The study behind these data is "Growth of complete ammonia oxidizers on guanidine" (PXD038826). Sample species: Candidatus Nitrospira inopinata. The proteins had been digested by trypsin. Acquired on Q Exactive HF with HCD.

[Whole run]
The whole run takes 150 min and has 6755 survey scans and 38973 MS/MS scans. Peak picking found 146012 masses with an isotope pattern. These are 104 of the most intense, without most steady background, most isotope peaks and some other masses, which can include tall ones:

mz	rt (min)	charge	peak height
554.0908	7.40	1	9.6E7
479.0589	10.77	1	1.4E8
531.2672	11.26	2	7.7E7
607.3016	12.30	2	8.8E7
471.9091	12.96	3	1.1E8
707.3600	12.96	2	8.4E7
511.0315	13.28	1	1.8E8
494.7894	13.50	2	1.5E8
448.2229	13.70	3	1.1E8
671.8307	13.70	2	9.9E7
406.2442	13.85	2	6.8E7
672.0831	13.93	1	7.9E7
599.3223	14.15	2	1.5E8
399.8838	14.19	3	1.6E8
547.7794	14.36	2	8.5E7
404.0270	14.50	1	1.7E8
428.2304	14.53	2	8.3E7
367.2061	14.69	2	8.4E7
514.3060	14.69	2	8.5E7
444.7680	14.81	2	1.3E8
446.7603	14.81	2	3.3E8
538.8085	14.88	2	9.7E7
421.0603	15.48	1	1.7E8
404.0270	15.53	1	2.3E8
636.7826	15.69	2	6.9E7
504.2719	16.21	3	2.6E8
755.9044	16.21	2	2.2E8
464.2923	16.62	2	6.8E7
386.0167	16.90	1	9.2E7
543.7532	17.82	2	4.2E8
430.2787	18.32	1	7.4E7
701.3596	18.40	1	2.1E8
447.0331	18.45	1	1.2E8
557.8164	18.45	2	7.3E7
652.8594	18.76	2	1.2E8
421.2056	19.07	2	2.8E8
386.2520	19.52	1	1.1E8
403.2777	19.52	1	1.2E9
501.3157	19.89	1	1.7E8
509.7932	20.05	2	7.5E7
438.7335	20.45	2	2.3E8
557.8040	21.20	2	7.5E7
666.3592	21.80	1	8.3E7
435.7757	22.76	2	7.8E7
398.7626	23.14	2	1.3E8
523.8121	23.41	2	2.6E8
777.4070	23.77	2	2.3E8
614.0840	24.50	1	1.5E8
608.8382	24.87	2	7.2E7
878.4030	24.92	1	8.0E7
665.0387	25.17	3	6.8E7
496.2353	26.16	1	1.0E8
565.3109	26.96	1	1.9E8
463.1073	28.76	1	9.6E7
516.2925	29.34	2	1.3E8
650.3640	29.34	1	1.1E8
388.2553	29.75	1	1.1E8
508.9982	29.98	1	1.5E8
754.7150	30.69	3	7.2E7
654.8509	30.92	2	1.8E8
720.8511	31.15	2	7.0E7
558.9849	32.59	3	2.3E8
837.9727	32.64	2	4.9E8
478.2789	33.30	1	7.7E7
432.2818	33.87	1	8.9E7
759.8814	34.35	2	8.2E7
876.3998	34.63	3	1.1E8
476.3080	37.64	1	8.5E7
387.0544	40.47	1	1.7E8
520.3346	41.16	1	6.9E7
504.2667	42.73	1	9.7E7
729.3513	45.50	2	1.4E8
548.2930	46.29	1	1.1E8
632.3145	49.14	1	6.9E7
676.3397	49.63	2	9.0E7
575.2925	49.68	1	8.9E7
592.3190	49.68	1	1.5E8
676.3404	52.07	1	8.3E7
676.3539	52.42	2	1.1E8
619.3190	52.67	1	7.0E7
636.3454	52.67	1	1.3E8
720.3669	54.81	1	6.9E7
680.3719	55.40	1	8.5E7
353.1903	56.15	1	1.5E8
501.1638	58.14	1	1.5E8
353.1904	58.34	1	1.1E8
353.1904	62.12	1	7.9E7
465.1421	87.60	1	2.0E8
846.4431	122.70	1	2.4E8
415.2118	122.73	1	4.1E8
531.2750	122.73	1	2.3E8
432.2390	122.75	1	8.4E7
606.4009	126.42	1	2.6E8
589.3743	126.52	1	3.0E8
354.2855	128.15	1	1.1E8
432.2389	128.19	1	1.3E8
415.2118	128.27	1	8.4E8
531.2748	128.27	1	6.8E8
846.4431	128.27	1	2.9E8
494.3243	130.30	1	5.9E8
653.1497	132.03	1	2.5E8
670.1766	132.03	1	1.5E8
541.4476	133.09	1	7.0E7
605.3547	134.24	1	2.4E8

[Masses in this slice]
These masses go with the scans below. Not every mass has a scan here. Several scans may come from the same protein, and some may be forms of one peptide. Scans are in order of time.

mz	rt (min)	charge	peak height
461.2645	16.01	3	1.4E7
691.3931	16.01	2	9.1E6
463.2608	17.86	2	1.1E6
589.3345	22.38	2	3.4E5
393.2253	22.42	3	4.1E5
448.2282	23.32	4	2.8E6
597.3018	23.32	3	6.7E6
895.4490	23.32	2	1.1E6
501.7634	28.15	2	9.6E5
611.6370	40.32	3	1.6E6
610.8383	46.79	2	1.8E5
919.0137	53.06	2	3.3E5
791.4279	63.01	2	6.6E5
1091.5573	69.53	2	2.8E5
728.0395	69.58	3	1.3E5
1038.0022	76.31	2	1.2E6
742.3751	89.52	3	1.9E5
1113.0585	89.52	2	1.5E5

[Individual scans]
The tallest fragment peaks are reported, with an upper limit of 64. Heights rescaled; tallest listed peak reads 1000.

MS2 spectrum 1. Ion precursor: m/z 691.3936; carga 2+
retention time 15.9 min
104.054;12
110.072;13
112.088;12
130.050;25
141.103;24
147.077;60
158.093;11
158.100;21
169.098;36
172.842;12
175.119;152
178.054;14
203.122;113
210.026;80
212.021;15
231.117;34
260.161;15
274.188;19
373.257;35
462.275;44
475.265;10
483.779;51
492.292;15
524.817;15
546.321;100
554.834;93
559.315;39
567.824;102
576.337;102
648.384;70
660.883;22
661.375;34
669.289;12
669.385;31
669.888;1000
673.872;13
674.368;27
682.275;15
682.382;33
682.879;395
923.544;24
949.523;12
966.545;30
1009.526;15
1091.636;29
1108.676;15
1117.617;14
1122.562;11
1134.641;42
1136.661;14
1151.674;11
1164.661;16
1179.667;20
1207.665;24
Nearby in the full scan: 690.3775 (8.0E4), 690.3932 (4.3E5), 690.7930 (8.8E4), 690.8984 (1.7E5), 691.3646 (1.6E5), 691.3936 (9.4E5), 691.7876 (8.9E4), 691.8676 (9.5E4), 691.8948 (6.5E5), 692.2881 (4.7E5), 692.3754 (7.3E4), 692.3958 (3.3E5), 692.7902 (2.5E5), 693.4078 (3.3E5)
Fragment matches:
Imm-M	104.054
Imm-R-17	112.088
y1-17	158.093
y1	175.119
a2	203.122
b2	231.117
y2	274.188
y3	373.257
y8-17^2	483.779
y8^2	492.292
y10-17^2	567.824
y10^2	576.337
parent-18^2	682.382
parent-17^2	682.879
y8-17	966.545
b9	1009.526
y10-17	1134.641
y10	1151.674
a11	1179.667
b11	1207.665
Matches:
1. MVPAPK[Carbamyl]RGEVVR (80%)
From: aldehyde dehydrogenase (NAD(+)) (NITINOP_2690, A0A0S4KWV5, Candidatus Nitrospira), if the peptide is right

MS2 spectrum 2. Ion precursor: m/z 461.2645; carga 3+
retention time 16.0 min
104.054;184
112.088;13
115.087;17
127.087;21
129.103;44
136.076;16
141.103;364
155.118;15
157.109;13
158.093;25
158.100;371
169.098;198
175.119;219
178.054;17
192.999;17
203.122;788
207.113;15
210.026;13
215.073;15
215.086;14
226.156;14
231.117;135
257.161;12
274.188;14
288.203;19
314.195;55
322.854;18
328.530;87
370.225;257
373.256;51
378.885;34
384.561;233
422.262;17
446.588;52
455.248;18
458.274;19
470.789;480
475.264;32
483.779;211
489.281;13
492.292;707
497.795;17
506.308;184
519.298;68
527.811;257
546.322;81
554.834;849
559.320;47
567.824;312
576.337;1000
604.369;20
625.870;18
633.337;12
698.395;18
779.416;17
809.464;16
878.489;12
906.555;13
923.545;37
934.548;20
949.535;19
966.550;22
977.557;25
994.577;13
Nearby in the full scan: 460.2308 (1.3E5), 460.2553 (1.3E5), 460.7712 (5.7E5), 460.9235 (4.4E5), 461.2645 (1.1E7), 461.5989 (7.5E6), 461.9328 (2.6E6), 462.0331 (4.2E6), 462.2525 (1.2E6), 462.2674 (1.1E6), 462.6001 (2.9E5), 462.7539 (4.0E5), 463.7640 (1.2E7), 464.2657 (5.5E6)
Fragment matches:
Imm-M	104.054
Imm-R-17	112.088
PA-28 internal	141.103
y1-18	157.109
y1-17	158.093
PA internal	169.098
y1	175.119
a2	203.122
b2	231.117
y2-17	257.161
y2	274.188
y3	373.256
y10^3	384.561
y8-17^2	483.779
y8^2	492.292
y9-17^2	519.298
y9^2	527.811
y5	559.320
y10-17^2	567.824
y10^2	576.337
y11^2	625.870
y6-17	698.395
y8-17	966.550
Matches:
1. MVPAPK[Carbamyl]RGEVVR (50%)
2. [Carbamyl]-MVPAPKRGEVVR (20%)
The doubt is over which residue is modified.
From: aldehyde dehydrogenase (NAD(+)) (NITINOP_2690, A0A0S4KWV5, Candidatus Nitrospira), if the peptide is right

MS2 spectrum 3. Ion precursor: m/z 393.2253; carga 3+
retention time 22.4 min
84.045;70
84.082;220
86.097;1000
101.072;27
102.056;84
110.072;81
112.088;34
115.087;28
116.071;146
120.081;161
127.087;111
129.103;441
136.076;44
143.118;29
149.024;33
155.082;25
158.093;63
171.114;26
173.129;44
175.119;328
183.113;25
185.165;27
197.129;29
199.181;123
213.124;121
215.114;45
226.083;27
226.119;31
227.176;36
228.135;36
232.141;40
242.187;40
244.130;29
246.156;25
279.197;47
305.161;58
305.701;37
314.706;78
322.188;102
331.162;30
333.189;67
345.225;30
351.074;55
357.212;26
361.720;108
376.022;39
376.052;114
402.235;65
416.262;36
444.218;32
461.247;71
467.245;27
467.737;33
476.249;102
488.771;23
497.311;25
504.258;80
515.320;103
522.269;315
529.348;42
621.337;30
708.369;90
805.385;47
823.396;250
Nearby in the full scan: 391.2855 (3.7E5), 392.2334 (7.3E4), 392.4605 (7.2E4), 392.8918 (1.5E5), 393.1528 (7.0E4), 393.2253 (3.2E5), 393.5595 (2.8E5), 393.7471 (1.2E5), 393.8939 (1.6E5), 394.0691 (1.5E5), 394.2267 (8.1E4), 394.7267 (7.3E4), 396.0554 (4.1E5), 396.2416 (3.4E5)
Fragment matches:
Imm-E-18	84.045
Imm-K-17	84.082
Imm-L/I	86.097
Imm-E	102.056
Imm-R-17	112.088
Imm-F	120.081
y1-17	158.093
y1	175.119
a2	199.181
b2	227.176
LK internal	242.187
KD internal	244.130
y2-17	305.161
y2	322.188
KDS internal	331.162
LKD internal	357.212
y8-18^2	467.245
y8-17^2	467.737
y8^2	476.249
y4-18	504.258
y4	522.269
y5	621.337
y6	708.369
y7-18	805.385
y7	823.396
Matches:
1. ILKDSVEAFR (99%)
From: aldehyde dehydrogenase (NAD(+)) (NITINOP_2690, A0A0S4KWV5, Candidatus Nitrospira)

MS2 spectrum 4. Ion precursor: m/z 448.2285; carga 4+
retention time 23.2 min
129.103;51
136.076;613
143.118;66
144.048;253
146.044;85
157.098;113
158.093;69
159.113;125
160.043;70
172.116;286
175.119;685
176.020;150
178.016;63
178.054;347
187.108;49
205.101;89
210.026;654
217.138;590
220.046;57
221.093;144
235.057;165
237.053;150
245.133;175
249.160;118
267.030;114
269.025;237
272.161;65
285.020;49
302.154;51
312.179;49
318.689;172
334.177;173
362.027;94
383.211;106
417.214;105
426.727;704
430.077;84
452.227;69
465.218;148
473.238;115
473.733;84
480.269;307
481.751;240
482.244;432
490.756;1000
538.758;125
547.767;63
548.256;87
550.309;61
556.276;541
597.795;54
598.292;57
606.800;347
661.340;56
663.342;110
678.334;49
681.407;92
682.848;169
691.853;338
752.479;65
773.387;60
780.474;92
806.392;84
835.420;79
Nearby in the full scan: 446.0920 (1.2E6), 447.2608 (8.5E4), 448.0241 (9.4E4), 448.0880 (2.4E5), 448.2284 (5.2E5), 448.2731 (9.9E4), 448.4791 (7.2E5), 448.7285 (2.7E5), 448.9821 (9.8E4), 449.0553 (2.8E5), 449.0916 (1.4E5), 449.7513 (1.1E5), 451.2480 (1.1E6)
Fragment matches:
Imm-Y	136.076
y1-17	158.093
y1	175.119
a2	217.138
YG internal	221.093
b2	245.133
GLT internal	272.161
y2	312.179
y5^2	318.689
LYG internal	334.177
y3	383.211
y7^2	426.727
b4	465.218
y4	480.269
y8-18^2	481.751
y8-17^2	482.244
y8^2	490.756
y9-17^2	547.767
y9^2	556.276
y10-18^2	597.795
y10-17^2	598.292
y10^2	606.800
b6-18	661.340
y11^2	663.342
y12-18^2	682.848
y12^2	691.853
y13^2	773.387
y7-17	835.420
Matches:
1. MLYGLTMQSERPAHR (99%)
From: aldehyde dehydrogenase (NAD(+)) (NITINOP_2690, A0A0S4KWV5, Candidatus Nitrospira)

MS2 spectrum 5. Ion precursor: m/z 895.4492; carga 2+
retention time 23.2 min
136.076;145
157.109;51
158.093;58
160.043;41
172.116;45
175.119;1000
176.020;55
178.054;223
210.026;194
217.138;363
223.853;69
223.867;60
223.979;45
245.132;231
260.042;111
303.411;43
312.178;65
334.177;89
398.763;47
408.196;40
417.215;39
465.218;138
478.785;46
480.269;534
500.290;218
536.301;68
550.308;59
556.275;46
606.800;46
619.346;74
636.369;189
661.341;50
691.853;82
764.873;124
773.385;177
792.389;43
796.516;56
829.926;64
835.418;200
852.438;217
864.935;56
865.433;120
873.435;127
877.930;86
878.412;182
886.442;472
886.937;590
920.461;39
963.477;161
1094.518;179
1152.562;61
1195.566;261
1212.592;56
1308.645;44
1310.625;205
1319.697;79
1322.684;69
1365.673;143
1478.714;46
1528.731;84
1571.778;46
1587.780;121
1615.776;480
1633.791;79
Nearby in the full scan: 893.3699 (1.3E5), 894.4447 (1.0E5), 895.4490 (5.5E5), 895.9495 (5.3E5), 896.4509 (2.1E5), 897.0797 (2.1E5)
The same neutral mass as scan 4, in a different charge state and at about the same time. Shared peaks include scan 4's b4, y1, y2, y4, y9^2, y10^2, y12^2 and y13^2.
Fragment matches:
Imm-Y	136.076
y1-18	157.109
y1-17	158.093
y1	175.119
a2	217.138
b2	245.132
y2	312.178
LYG internal	334.177
b3	408.196
b4	465.218
y4	480.269
y9^2	556.275
y10^2	606.800
y5-17	619.346
y5	636.369
b6-18	661.341
y12^2	691.853
y13-17^2	764.873
y13^2	773.385
y14^2	829.926
y7-17	835.418
y7	852.438
parent-18^2	886.442
parent-17^2	886.937
y8-17	963.477
y9-17	1094.518
y10-17	1195.566
y10	1212.592
y11-17	1308.645
b11	1310.625
y12-17	1365.673
b13	1478.714
y13-17	1528.731
a14	1587.780
b14	1615.776
Matches:
1. MLYGLTMQSERPAHR (99%)
From: aldehyde dehydrogenase (NAD(+)) (NITINOP_2690, A0A0S4KWV5, Candidatus Nitrospira)

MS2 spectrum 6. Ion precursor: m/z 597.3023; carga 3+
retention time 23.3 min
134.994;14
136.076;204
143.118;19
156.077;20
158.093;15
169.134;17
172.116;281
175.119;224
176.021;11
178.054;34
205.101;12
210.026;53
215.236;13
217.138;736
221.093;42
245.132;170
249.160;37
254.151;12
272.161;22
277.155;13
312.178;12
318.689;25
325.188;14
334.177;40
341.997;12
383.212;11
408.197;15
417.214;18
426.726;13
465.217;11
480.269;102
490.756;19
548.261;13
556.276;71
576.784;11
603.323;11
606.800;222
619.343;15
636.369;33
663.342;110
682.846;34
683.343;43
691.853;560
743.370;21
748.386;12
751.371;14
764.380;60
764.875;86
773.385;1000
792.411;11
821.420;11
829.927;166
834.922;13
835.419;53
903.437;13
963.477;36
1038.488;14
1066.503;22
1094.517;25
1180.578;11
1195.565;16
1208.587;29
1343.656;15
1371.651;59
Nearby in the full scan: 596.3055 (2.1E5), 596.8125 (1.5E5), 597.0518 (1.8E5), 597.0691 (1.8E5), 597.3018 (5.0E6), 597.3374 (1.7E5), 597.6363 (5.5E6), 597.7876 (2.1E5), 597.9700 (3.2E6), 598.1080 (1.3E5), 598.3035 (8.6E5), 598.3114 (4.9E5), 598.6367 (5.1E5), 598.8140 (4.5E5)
The same neutral mass as scan 4, at another charge and at about the same time. The peaks in common include that scan's y5^2, y7^2, y8^2, y9^2, y10^2, y11^2, y12^2 and y13^2.
Fragment matches:
Imm-Y	136.076
y1-17	158.093
y1	175.119
a2	217.138
YG internal	221.093
b2	245.132
LY-28 internal	249.160
GLT-18 internal	254.151
GLT internal	272.161
LY internal	277.155
y2	312.178
y5^2	318.689
LYG internal	334.177
y3	383.212
b3	408.197
y7^2	426.726
b4	465.217
y4	480.269
y8^2	490.756
y9^2	556.276
y10^2	606.800
y5-17	619.343
y5	636.369
y11^2	663.342
y12-18^2	682.846
y12-17^2	683.343
y12^2	691.853
y6-17	748.386
y13-18^2	764.380
y13-17^2	764.875
y13^2	773.385
y14-17^2	821.420
y14^2	829.927
y7-17	835.419
y8-17	963.477
y9-17	1094.517
y10-17	1195.565
Matches:
1. MLYGLTMQSERPAHR (99%)
From: aldehyde dehydrogenase (NAD(+)) (NITINOP_2690, A0A0S4KWV5, Candidatus Nitrospira)

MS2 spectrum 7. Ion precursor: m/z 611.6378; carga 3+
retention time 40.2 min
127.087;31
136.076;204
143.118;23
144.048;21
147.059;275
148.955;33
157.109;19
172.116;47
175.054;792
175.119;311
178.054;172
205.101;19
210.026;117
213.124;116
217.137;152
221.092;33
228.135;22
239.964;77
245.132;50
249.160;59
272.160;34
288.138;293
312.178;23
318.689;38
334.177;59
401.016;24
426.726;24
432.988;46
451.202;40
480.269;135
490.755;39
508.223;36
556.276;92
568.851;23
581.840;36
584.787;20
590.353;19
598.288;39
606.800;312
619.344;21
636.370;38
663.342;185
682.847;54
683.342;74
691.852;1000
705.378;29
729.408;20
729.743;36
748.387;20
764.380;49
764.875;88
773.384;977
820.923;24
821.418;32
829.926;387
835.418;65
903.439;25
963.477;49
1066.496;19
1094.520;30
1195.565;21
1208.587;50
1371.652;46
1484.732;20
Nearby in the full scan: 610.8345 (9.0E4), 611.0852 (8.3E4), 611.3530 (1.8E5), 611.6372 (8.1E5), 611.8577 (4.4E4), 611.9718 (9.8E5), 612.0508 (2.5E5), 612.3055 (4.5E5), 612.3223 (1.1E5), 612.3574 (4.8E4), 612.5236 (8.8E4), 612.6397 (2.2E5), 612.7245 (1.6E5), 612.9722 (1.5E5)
Relative to scan 6, this peptide measures about 43.01 Da heavier. Shared peaks include scan 6's y7^2, y8^2, y9^2, y10^2, y11^2, y12^2, y13^2 and y14^2. Moved by the same mass: scan 6's b2 to 288.138, b3 to 451.202, b4 to 508.223.
Fragment matches:
Imm-Y	136.076
a1	147.059
y1-18	157.109
b1	175.054
y1	175.119
YG internal	221.092
GLT internal	272.160
b2	288.138
y2	312.178
y5^2	318.689
LYG internal	334.177
y7^2	426.726
b3	451.202
y4	480.269
y8^2	490.755
b4	508.223
y9^2	556.276
y10-17^2	598.288
y10^2	606.800
y5-17	619.344
y5	636.370
y11^2	663.342
y12-18^2	682.847
y12-17^2	683.342
y12^2	691.852
y6-17	748.387
y13-18^2	764.380
y13-17^2	764.875
y13^2	773.384
y14-18^2	820.923
y14-17^2	821.418
y14^2	829.926
y7-17	835.418
y8-17	963.477
y9-17	1094.520
y10-17	1195.565
Matches:
1. [Carbamyl]-MLYGLTMQSERPAHR (90%)
From: aldehyde dehydrogenase (NAD(+)) (NITINOP_2690, A0A0S4KWV5, Candidatus Nitrospira)

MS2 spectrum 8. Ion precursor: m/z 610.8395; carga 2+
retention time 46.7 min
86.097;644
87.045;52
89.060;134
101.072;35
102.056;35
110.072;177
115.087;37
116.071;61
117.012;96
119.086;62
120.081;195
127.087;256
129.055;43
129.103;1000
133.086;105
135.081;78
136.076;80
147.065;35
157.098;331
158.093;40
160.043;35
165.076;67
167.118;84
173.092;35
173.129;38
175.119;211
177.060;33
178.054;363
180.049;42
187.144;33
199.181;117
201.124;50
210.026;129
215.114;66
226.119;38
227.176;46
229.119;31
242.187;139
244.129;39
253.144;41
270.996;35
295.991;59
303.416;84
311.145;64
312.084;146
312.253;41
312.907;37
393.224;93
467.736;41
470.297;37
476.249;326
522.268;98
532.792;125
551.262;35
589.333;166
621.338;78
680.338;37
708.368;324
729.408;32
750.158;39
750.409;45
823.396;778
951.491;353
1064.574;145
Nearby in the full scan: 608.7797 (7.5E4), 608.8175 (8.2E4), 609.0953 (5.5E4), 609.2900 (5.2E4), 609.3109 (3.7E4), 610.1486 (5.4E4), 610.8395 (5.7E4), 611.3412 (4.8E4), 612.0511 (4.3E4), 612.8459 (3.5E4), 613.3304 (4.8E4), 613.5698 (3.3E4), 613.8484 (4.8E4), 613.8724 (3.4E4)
Relative to scan 3, this peptide measures about 43.01 Da heavier. Shared peaks include scan 3's y1, y4, y5, y6, y7 and y8^2.
Fragment matches:
Imm-L/I	86.097
Imm-E	102.056
Imm-F	120.081
a1	129.103
b1	157.098
y1-17	158.093
y1	175.119
VE-28 internal	201.124
VE internal	229.119
a2	242.187
KD internal	244.129
y3	393.224
y8-17^2	467.736
y8^2	476.249
y4	522.268
y9^2	532.792
y5	621.338
y6	708.368
y7	823.396
y8	951.491
y9	1064.574
Matches:
1. [Carbamyl]-ILKDSVEAFR (85%)
From: aldehyde dehydrogenase (NAD(+)) (NITINOP_2690, A0A0S4KWV5, Candidatus Nitrospira)

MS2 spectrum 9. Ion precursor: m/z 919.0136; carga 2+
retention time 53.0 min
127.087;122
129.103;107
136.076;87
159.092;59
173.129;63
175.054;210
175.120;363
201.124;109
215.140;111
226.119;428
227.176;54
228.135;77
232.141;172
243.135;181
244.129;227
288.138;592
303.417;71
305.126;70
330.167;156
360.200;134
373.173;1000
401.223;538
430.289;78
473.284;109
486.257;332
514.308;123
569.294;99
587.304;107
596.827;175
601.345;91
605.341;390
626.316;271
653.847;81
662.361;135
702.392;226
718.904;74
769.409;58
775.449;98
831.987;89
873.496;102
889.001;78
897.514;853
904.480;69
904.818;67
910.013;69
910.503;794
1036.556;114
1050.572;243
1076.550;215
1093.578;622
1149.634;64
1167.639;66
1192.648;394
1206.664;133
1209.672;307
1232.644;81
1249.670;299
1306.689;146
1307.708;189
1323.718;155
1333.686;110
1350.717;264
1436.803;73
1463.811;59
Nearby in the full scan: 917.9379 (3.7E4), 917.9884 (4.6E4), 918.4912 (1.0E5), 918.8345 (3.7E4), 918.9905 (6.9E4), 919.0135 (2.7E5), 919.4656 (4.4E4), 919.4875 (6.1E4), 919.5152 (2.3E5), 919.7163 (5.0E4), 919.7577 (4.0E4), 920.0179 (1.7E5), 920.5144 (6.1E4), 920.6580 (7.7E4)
Fragment matches:
b1	175.054
y1	175.120
b2	288.138
b3	401.223
y3	430.289
b4	514.308
y11-17^2	596.827
y11^2	605.341
PVNVSE internal	626.316
y12-17^2	653.847
y12^2	662.361
y13^2	718.904
y14^2	775.449
y15^2	831.987
parent-18^2	910.013
parent-17^2	910.503
y11-17	1192.648
y11	1209.672
y12-17	1306.689
y12	1323.718
y13	1436.803
Matches:
1. [Carbamyl]-MILLNPGPVNVSERVR (40%)
From: 2-aminoethylphosphonate--pyruvate transaminase (phnW, A0A0S4KSK7, Candidatus Nitrospira), if the peptide is right

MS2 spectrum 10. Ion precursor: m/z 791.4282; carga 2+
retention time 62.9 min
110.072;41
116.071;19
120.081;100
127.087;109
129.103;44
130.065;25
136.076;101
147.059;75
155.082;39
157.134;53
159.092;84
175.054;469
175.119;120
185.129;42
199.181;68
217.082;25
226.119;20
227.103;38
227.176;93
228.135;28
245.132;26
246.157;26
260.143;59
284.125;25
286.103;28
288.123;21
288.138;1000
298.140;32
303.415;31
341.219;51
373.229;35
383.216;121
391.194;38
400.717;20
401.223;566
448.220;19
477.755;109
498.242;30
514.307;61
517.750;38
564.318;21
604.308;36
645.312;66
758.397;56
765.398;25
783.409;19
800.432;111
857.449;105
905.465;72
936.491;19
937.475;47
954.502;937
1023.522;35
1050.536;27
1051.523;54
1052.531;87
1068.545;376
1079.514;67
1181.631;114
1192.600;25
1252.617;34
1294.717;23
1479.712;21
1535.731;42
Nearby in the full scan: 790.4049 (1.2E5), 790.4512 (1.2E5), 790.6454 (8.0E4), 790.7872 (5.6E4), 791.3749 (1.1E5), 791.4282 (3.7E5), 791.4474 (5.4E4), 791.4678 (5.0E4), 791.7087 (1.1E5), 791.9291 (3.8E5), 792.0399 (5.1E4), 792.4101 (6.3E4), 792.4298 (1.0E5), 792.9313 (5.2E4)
Fragment matches:
PG-28 internal	127.087
a1	147.059
PG internal	155.082
b1	175.054
y1	175.119
IL-28 internal	199.181
SE internal	217.082
IL internal	227.176
LN internal	228.135
a2	260.143
b2	288.138
LLN internal	341.219
a3	373.229
b3-18	383.216
y3	391.194
y7^2	400.717
b3	401.223
y9^2	477.755
b4	514.307
PGPVNV internal	564.318
y5	604.308
b7-17	765.398
y7	800.432
y8	857.449
y9-18	936.491
y9-17	937.475
y9	954.502
y10-18	1050.536
y10-17	1051.523
y10	1068.545
y11	1181.631
y12	1294.717
Matches:
1. [Carbamyl]-MILLNPGPVNVSER (85%)
From: 2-aminoethylphosphonate--pyruvate transaminase (phnW, A0A0S4KSK7, Candidatus Nitrospira)

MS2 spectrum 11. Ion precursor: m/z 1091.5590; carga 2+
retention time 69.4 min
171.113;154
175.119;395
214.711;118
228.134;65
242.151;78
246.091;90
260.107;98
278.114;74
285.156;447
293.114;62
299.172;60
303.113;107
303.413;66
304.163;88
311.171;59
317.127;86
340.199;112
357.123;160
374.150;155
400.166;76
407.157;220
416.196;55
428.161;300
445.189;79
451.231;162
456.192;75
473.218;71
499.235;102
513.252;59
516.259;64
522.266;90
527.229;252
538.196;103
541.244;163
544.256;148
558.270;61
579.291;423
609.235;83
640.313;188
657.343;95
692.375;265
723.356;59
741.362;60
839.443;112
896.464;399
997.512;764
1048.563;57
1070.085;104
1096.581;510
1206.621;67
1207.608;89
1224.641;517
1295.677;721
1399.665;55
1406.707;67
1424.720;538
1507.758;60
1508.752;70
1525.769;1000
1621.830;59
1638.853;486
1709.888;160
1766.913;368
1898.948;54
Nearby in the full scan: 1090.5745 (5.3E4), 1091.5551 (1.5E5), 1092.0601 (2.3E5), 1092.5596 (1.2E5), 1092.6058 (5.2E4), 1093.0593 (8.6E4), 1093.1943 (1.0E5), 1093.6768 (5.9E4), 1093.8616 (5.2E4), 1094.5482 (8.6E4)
Fragment matches:
b2	171.113
y1	175.119
QV internal	228.134
GAL internal	242.151
NM internal	246.091
MGA internal	260.107
b3	285.156
AQV internal	299.172
NMG internal	303.113
y2	304.163
ANM internal	317.127
ANMG internal	374.150
b4	416.196
y3	451.231
b5-17	456.192
b5	473.218
a6	516.259
y4	522.266
b6-17	527.229
b6	544.256
y5	579.291
b7-17	640.313
b7	657.343
y6	692.375
b8-17	741.362
y7	839.443
y8	896.464
y9	997.512
y10	1096.581
y11-18	1206.621
y11-17	1207.608
y11	1224.641
y12	1295.677
y13-18	1406.707
y13	1424.720
y14-18	1507.758
y14-17	1508.752
y14	1525.769
y15-17	1621.830
y15	1638.853
y16	1709.888
y17	1766.913
Matches:
1. VANMGALTEAQVTGFLGAFER (99%)
From: 2-aminoethylphosphonate--pyruvate transaminase (phnW, A0A0S4KSK7, Candidatus Nitrospira)

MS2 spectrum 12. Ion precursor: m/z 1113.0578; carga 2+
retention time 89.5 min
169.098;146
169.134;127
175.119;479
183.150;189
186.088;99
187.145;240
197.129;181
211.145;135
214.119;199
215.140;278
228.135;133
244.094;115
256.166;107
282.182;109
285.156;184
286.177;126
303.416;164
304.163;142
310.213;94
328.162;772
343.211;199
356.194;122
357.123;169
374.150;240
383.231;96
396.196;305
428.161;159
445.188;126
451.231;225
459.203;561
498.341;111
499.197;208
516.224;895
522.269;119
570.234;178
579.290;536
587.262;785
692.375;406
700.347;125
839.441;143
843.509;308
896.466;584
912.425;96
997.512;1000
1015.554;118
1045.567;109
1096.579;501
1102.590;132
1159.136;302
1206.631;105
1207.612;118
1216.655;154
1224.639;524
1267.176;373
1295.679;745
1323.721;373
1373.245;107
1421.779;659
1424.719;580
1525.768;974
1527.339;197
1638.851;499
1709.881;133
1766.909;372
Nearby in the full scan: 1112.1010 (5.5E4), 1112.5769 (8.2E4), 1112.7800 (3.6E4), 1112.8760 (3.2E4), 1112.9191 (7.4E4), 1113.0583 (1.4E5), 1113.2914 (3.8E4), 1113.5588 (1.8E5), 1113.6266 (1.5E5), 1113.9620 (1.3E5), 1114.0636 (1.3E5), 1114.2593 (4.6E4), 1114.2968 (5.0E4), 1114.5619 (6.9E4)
Against scan 11, this peptide measures about 43.00 Da heavier. Recurring here: scan 11's y10, y11, y12, y13, y14, y15, y16 and y17. Moved by the same mass: scan 11's b3 to 328.162, b4 to 459.203, b5 to 516.224, b6 to 587.262, b7 to 700.347.
Fragment matches:
y1	175.119
AN internal	186.088
LT-28 internal	187.145
LT-18 internal	197.129
b2	214.119
LT internal	215.140
QV internal	228.135
ALT internal	286.177
y2	304.163
b3	328.162
ANMG internal	374.150
y3	451.231
b4	459.203
b5-17	499.197
b5	516.224
y4	522.269
b6-17	570.234
y5	579.290
b6	587.262
y6	692.375
b7	700.347
y7	839.441
y8	896.466
b9-18	912.425
y9	997.512
y10	1096.579
y11-18	1206.631
y11-17	1207.612
y11	1224.639
y12	1295.679
y13	1424.719
y14	1525.768
y15	1638.851
y16	1709.881
y17	1766.909
Matches:
1. [Carbamyl]-VANMGALTEAQVTGFLGAFER (85%)
From: 2-aminoethylphosphonate--pyruvate transaminase (phnW, A0A0S4KSK7, Candidatus Nitrospira)

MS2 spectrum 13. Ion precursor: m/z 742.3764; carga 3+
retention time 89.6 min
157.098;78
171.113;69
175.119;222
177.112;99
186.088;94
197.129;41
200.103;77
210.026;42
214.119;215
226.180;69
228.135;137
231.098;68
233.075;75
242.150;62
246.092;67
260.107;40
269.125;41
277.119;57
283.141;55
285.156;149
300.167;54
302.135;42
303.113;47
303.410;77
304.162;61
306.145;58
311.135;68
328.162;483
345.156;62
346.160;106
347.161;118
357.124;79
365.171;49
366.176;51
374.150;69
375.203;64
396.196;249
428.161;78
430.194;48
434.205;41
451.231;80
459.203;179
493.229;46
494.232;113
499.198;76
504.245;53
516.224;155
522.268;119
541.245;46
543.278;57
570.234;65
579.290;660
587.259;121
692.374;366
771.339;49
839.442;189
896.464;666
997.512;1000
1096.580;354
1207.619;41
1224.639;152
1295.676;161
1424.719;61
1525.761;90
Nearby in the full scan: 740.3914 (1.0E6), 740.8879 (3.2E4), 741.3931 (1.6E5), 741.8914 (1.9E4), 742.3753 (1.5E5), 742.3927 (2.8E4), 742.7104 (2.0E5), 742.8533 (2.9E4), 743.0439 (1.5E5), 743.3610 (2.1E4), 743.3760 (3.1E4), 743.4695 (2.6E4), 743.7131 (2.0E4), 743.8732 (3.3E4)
Same neutral mass as scan 12, at another charge and at about the same time. The peaks in common include scan 12's y7, y8, y9, y10, y11, y12, y13 and y14.
Fragment matches:
LG internal	171.113
y1	175.119
AN internal	186.088
AQ internal	200.103
b2	214.119
QV internal	228.135
TE internal	231.098
GAL internal	242.150
NM internal	246.092
MGA internal	260.107
FE internal	277.119
a3	300.167
TEA internal	302.135
NMG internal	303.113
y2	304.162
TGF internal	306.145
b3-17	311.135
b3	328.162
ANMG internal	374.150
GFLG internal	375.203
TEAQ internal	430.194
y3-17	434.205
y3	451.231
b4	459.203
b5-17	499.198
b5	516.224
y4	522.268
b6-17	570.234
y5	579.290
b6	587.259
y6	692.374
y7	839.442
y8	896.464
y9	997.512
y10	1096.580
y11-17	1207.619
y11	1224.639
y12	1295.676
y13	1424.719
y14	1525.761
Matches:
1. [Carbamyl]-VANMGALTEAQVTGFLGAFER (85%)
From: 2-aminoethylphosphonate--pyruvate transaminase (phnW, A0A0S4KSK7, Candidatus Nitrospira)

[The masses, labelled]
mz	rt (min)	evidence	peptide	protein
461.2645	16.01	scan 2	MVPAPK[Carbamyl]RGEVVR (only a guess)	aldehyde dehydrogenase (NAD(+)) (A0A0S4KWV5), if the peptide is right
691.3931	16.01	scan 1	MVPAPK[Carbamyl]RGEVVR (uncertain)	aldehyde dehydrogenase (NAD(+)) (A0A0S4KWV5), if the peptide is right
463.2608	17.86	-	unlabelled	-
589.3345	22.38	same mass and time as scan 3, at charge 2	ILKDSVEAFR	aldehyde dehydrogenase (NAD(+)) (A0A0S4KWV5)
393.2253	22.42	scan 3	ILKDSVEAFR	aldehyde dehydrogenase (NAD(+)) (A0A0S4KWV5)
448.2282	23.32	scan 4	MLYGLTMQSERPAHR	aldehyde dehydrogenase (NAD(+)) (A0A0S4KWV5)
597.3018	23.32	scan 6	MLYGLTMQSERPAHR	aldehyde dehydrogenase (NAD(+)) (A0A0S4KWV5)
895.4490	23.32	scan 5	MLYGLTMQSERPAHR	aldehyde dehydrogenase (NAD(+)) (A0A0S4KWV5)
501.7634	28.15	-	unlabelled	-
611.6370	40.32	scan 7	[Carbamyl]-MLYGLTMQSERPAHR	aldehyde dehydrogenase (NAD(+)) (A0A0S4KWV5)
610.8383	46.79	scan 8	[Carbamyl]-ILKDSVEAFR	aldehyde dehydrogenase (NAD(+)) (A0A0S4KWV5)
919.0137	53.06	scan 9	[Carbamyl]-MILLNPGPVNVSERVR (only a guess)	phnW, if the peptide is right
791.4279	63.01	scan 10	[Carbamyl]-MILLNPGPVNVSER	phnW
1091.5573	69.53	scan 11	VANMGALTEAQVTGFLGAFER	phnW
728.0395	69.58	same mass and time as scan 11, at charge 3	VANMGALTEAQVTGFLGAFER	phnW
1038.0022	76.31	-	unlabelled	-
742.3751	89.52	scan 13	[Carbamyl]-VANMGALTEAQVTGFLGAFER	phnW
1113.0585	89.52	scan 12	[Carbamyl]-VANMGALTEAQVTGFLGAFER	phnW

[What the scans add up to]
- Scans 3, 4, 5, 6, 7 and 8: 2 peptides of aldehyde dehydrogenase (NAD(+)) (NITINOP_2690, A0A0S4KWV5, Candidatus Nitrospira). These scans cover residues 61-70 and 133-147 of its 509 residues. Scans 1 and 2 may belong here too.
- Scans 10, 11, 12 and 13: 2 peptides of 2-aminoethylphosphonate--pyruvate transaminase (phnW, A0A0S4KSK7, Candidatus Nitrospira). These scans cover residues 1-14 and 335-355 of its 360 residues. Scan 9 may belong here too.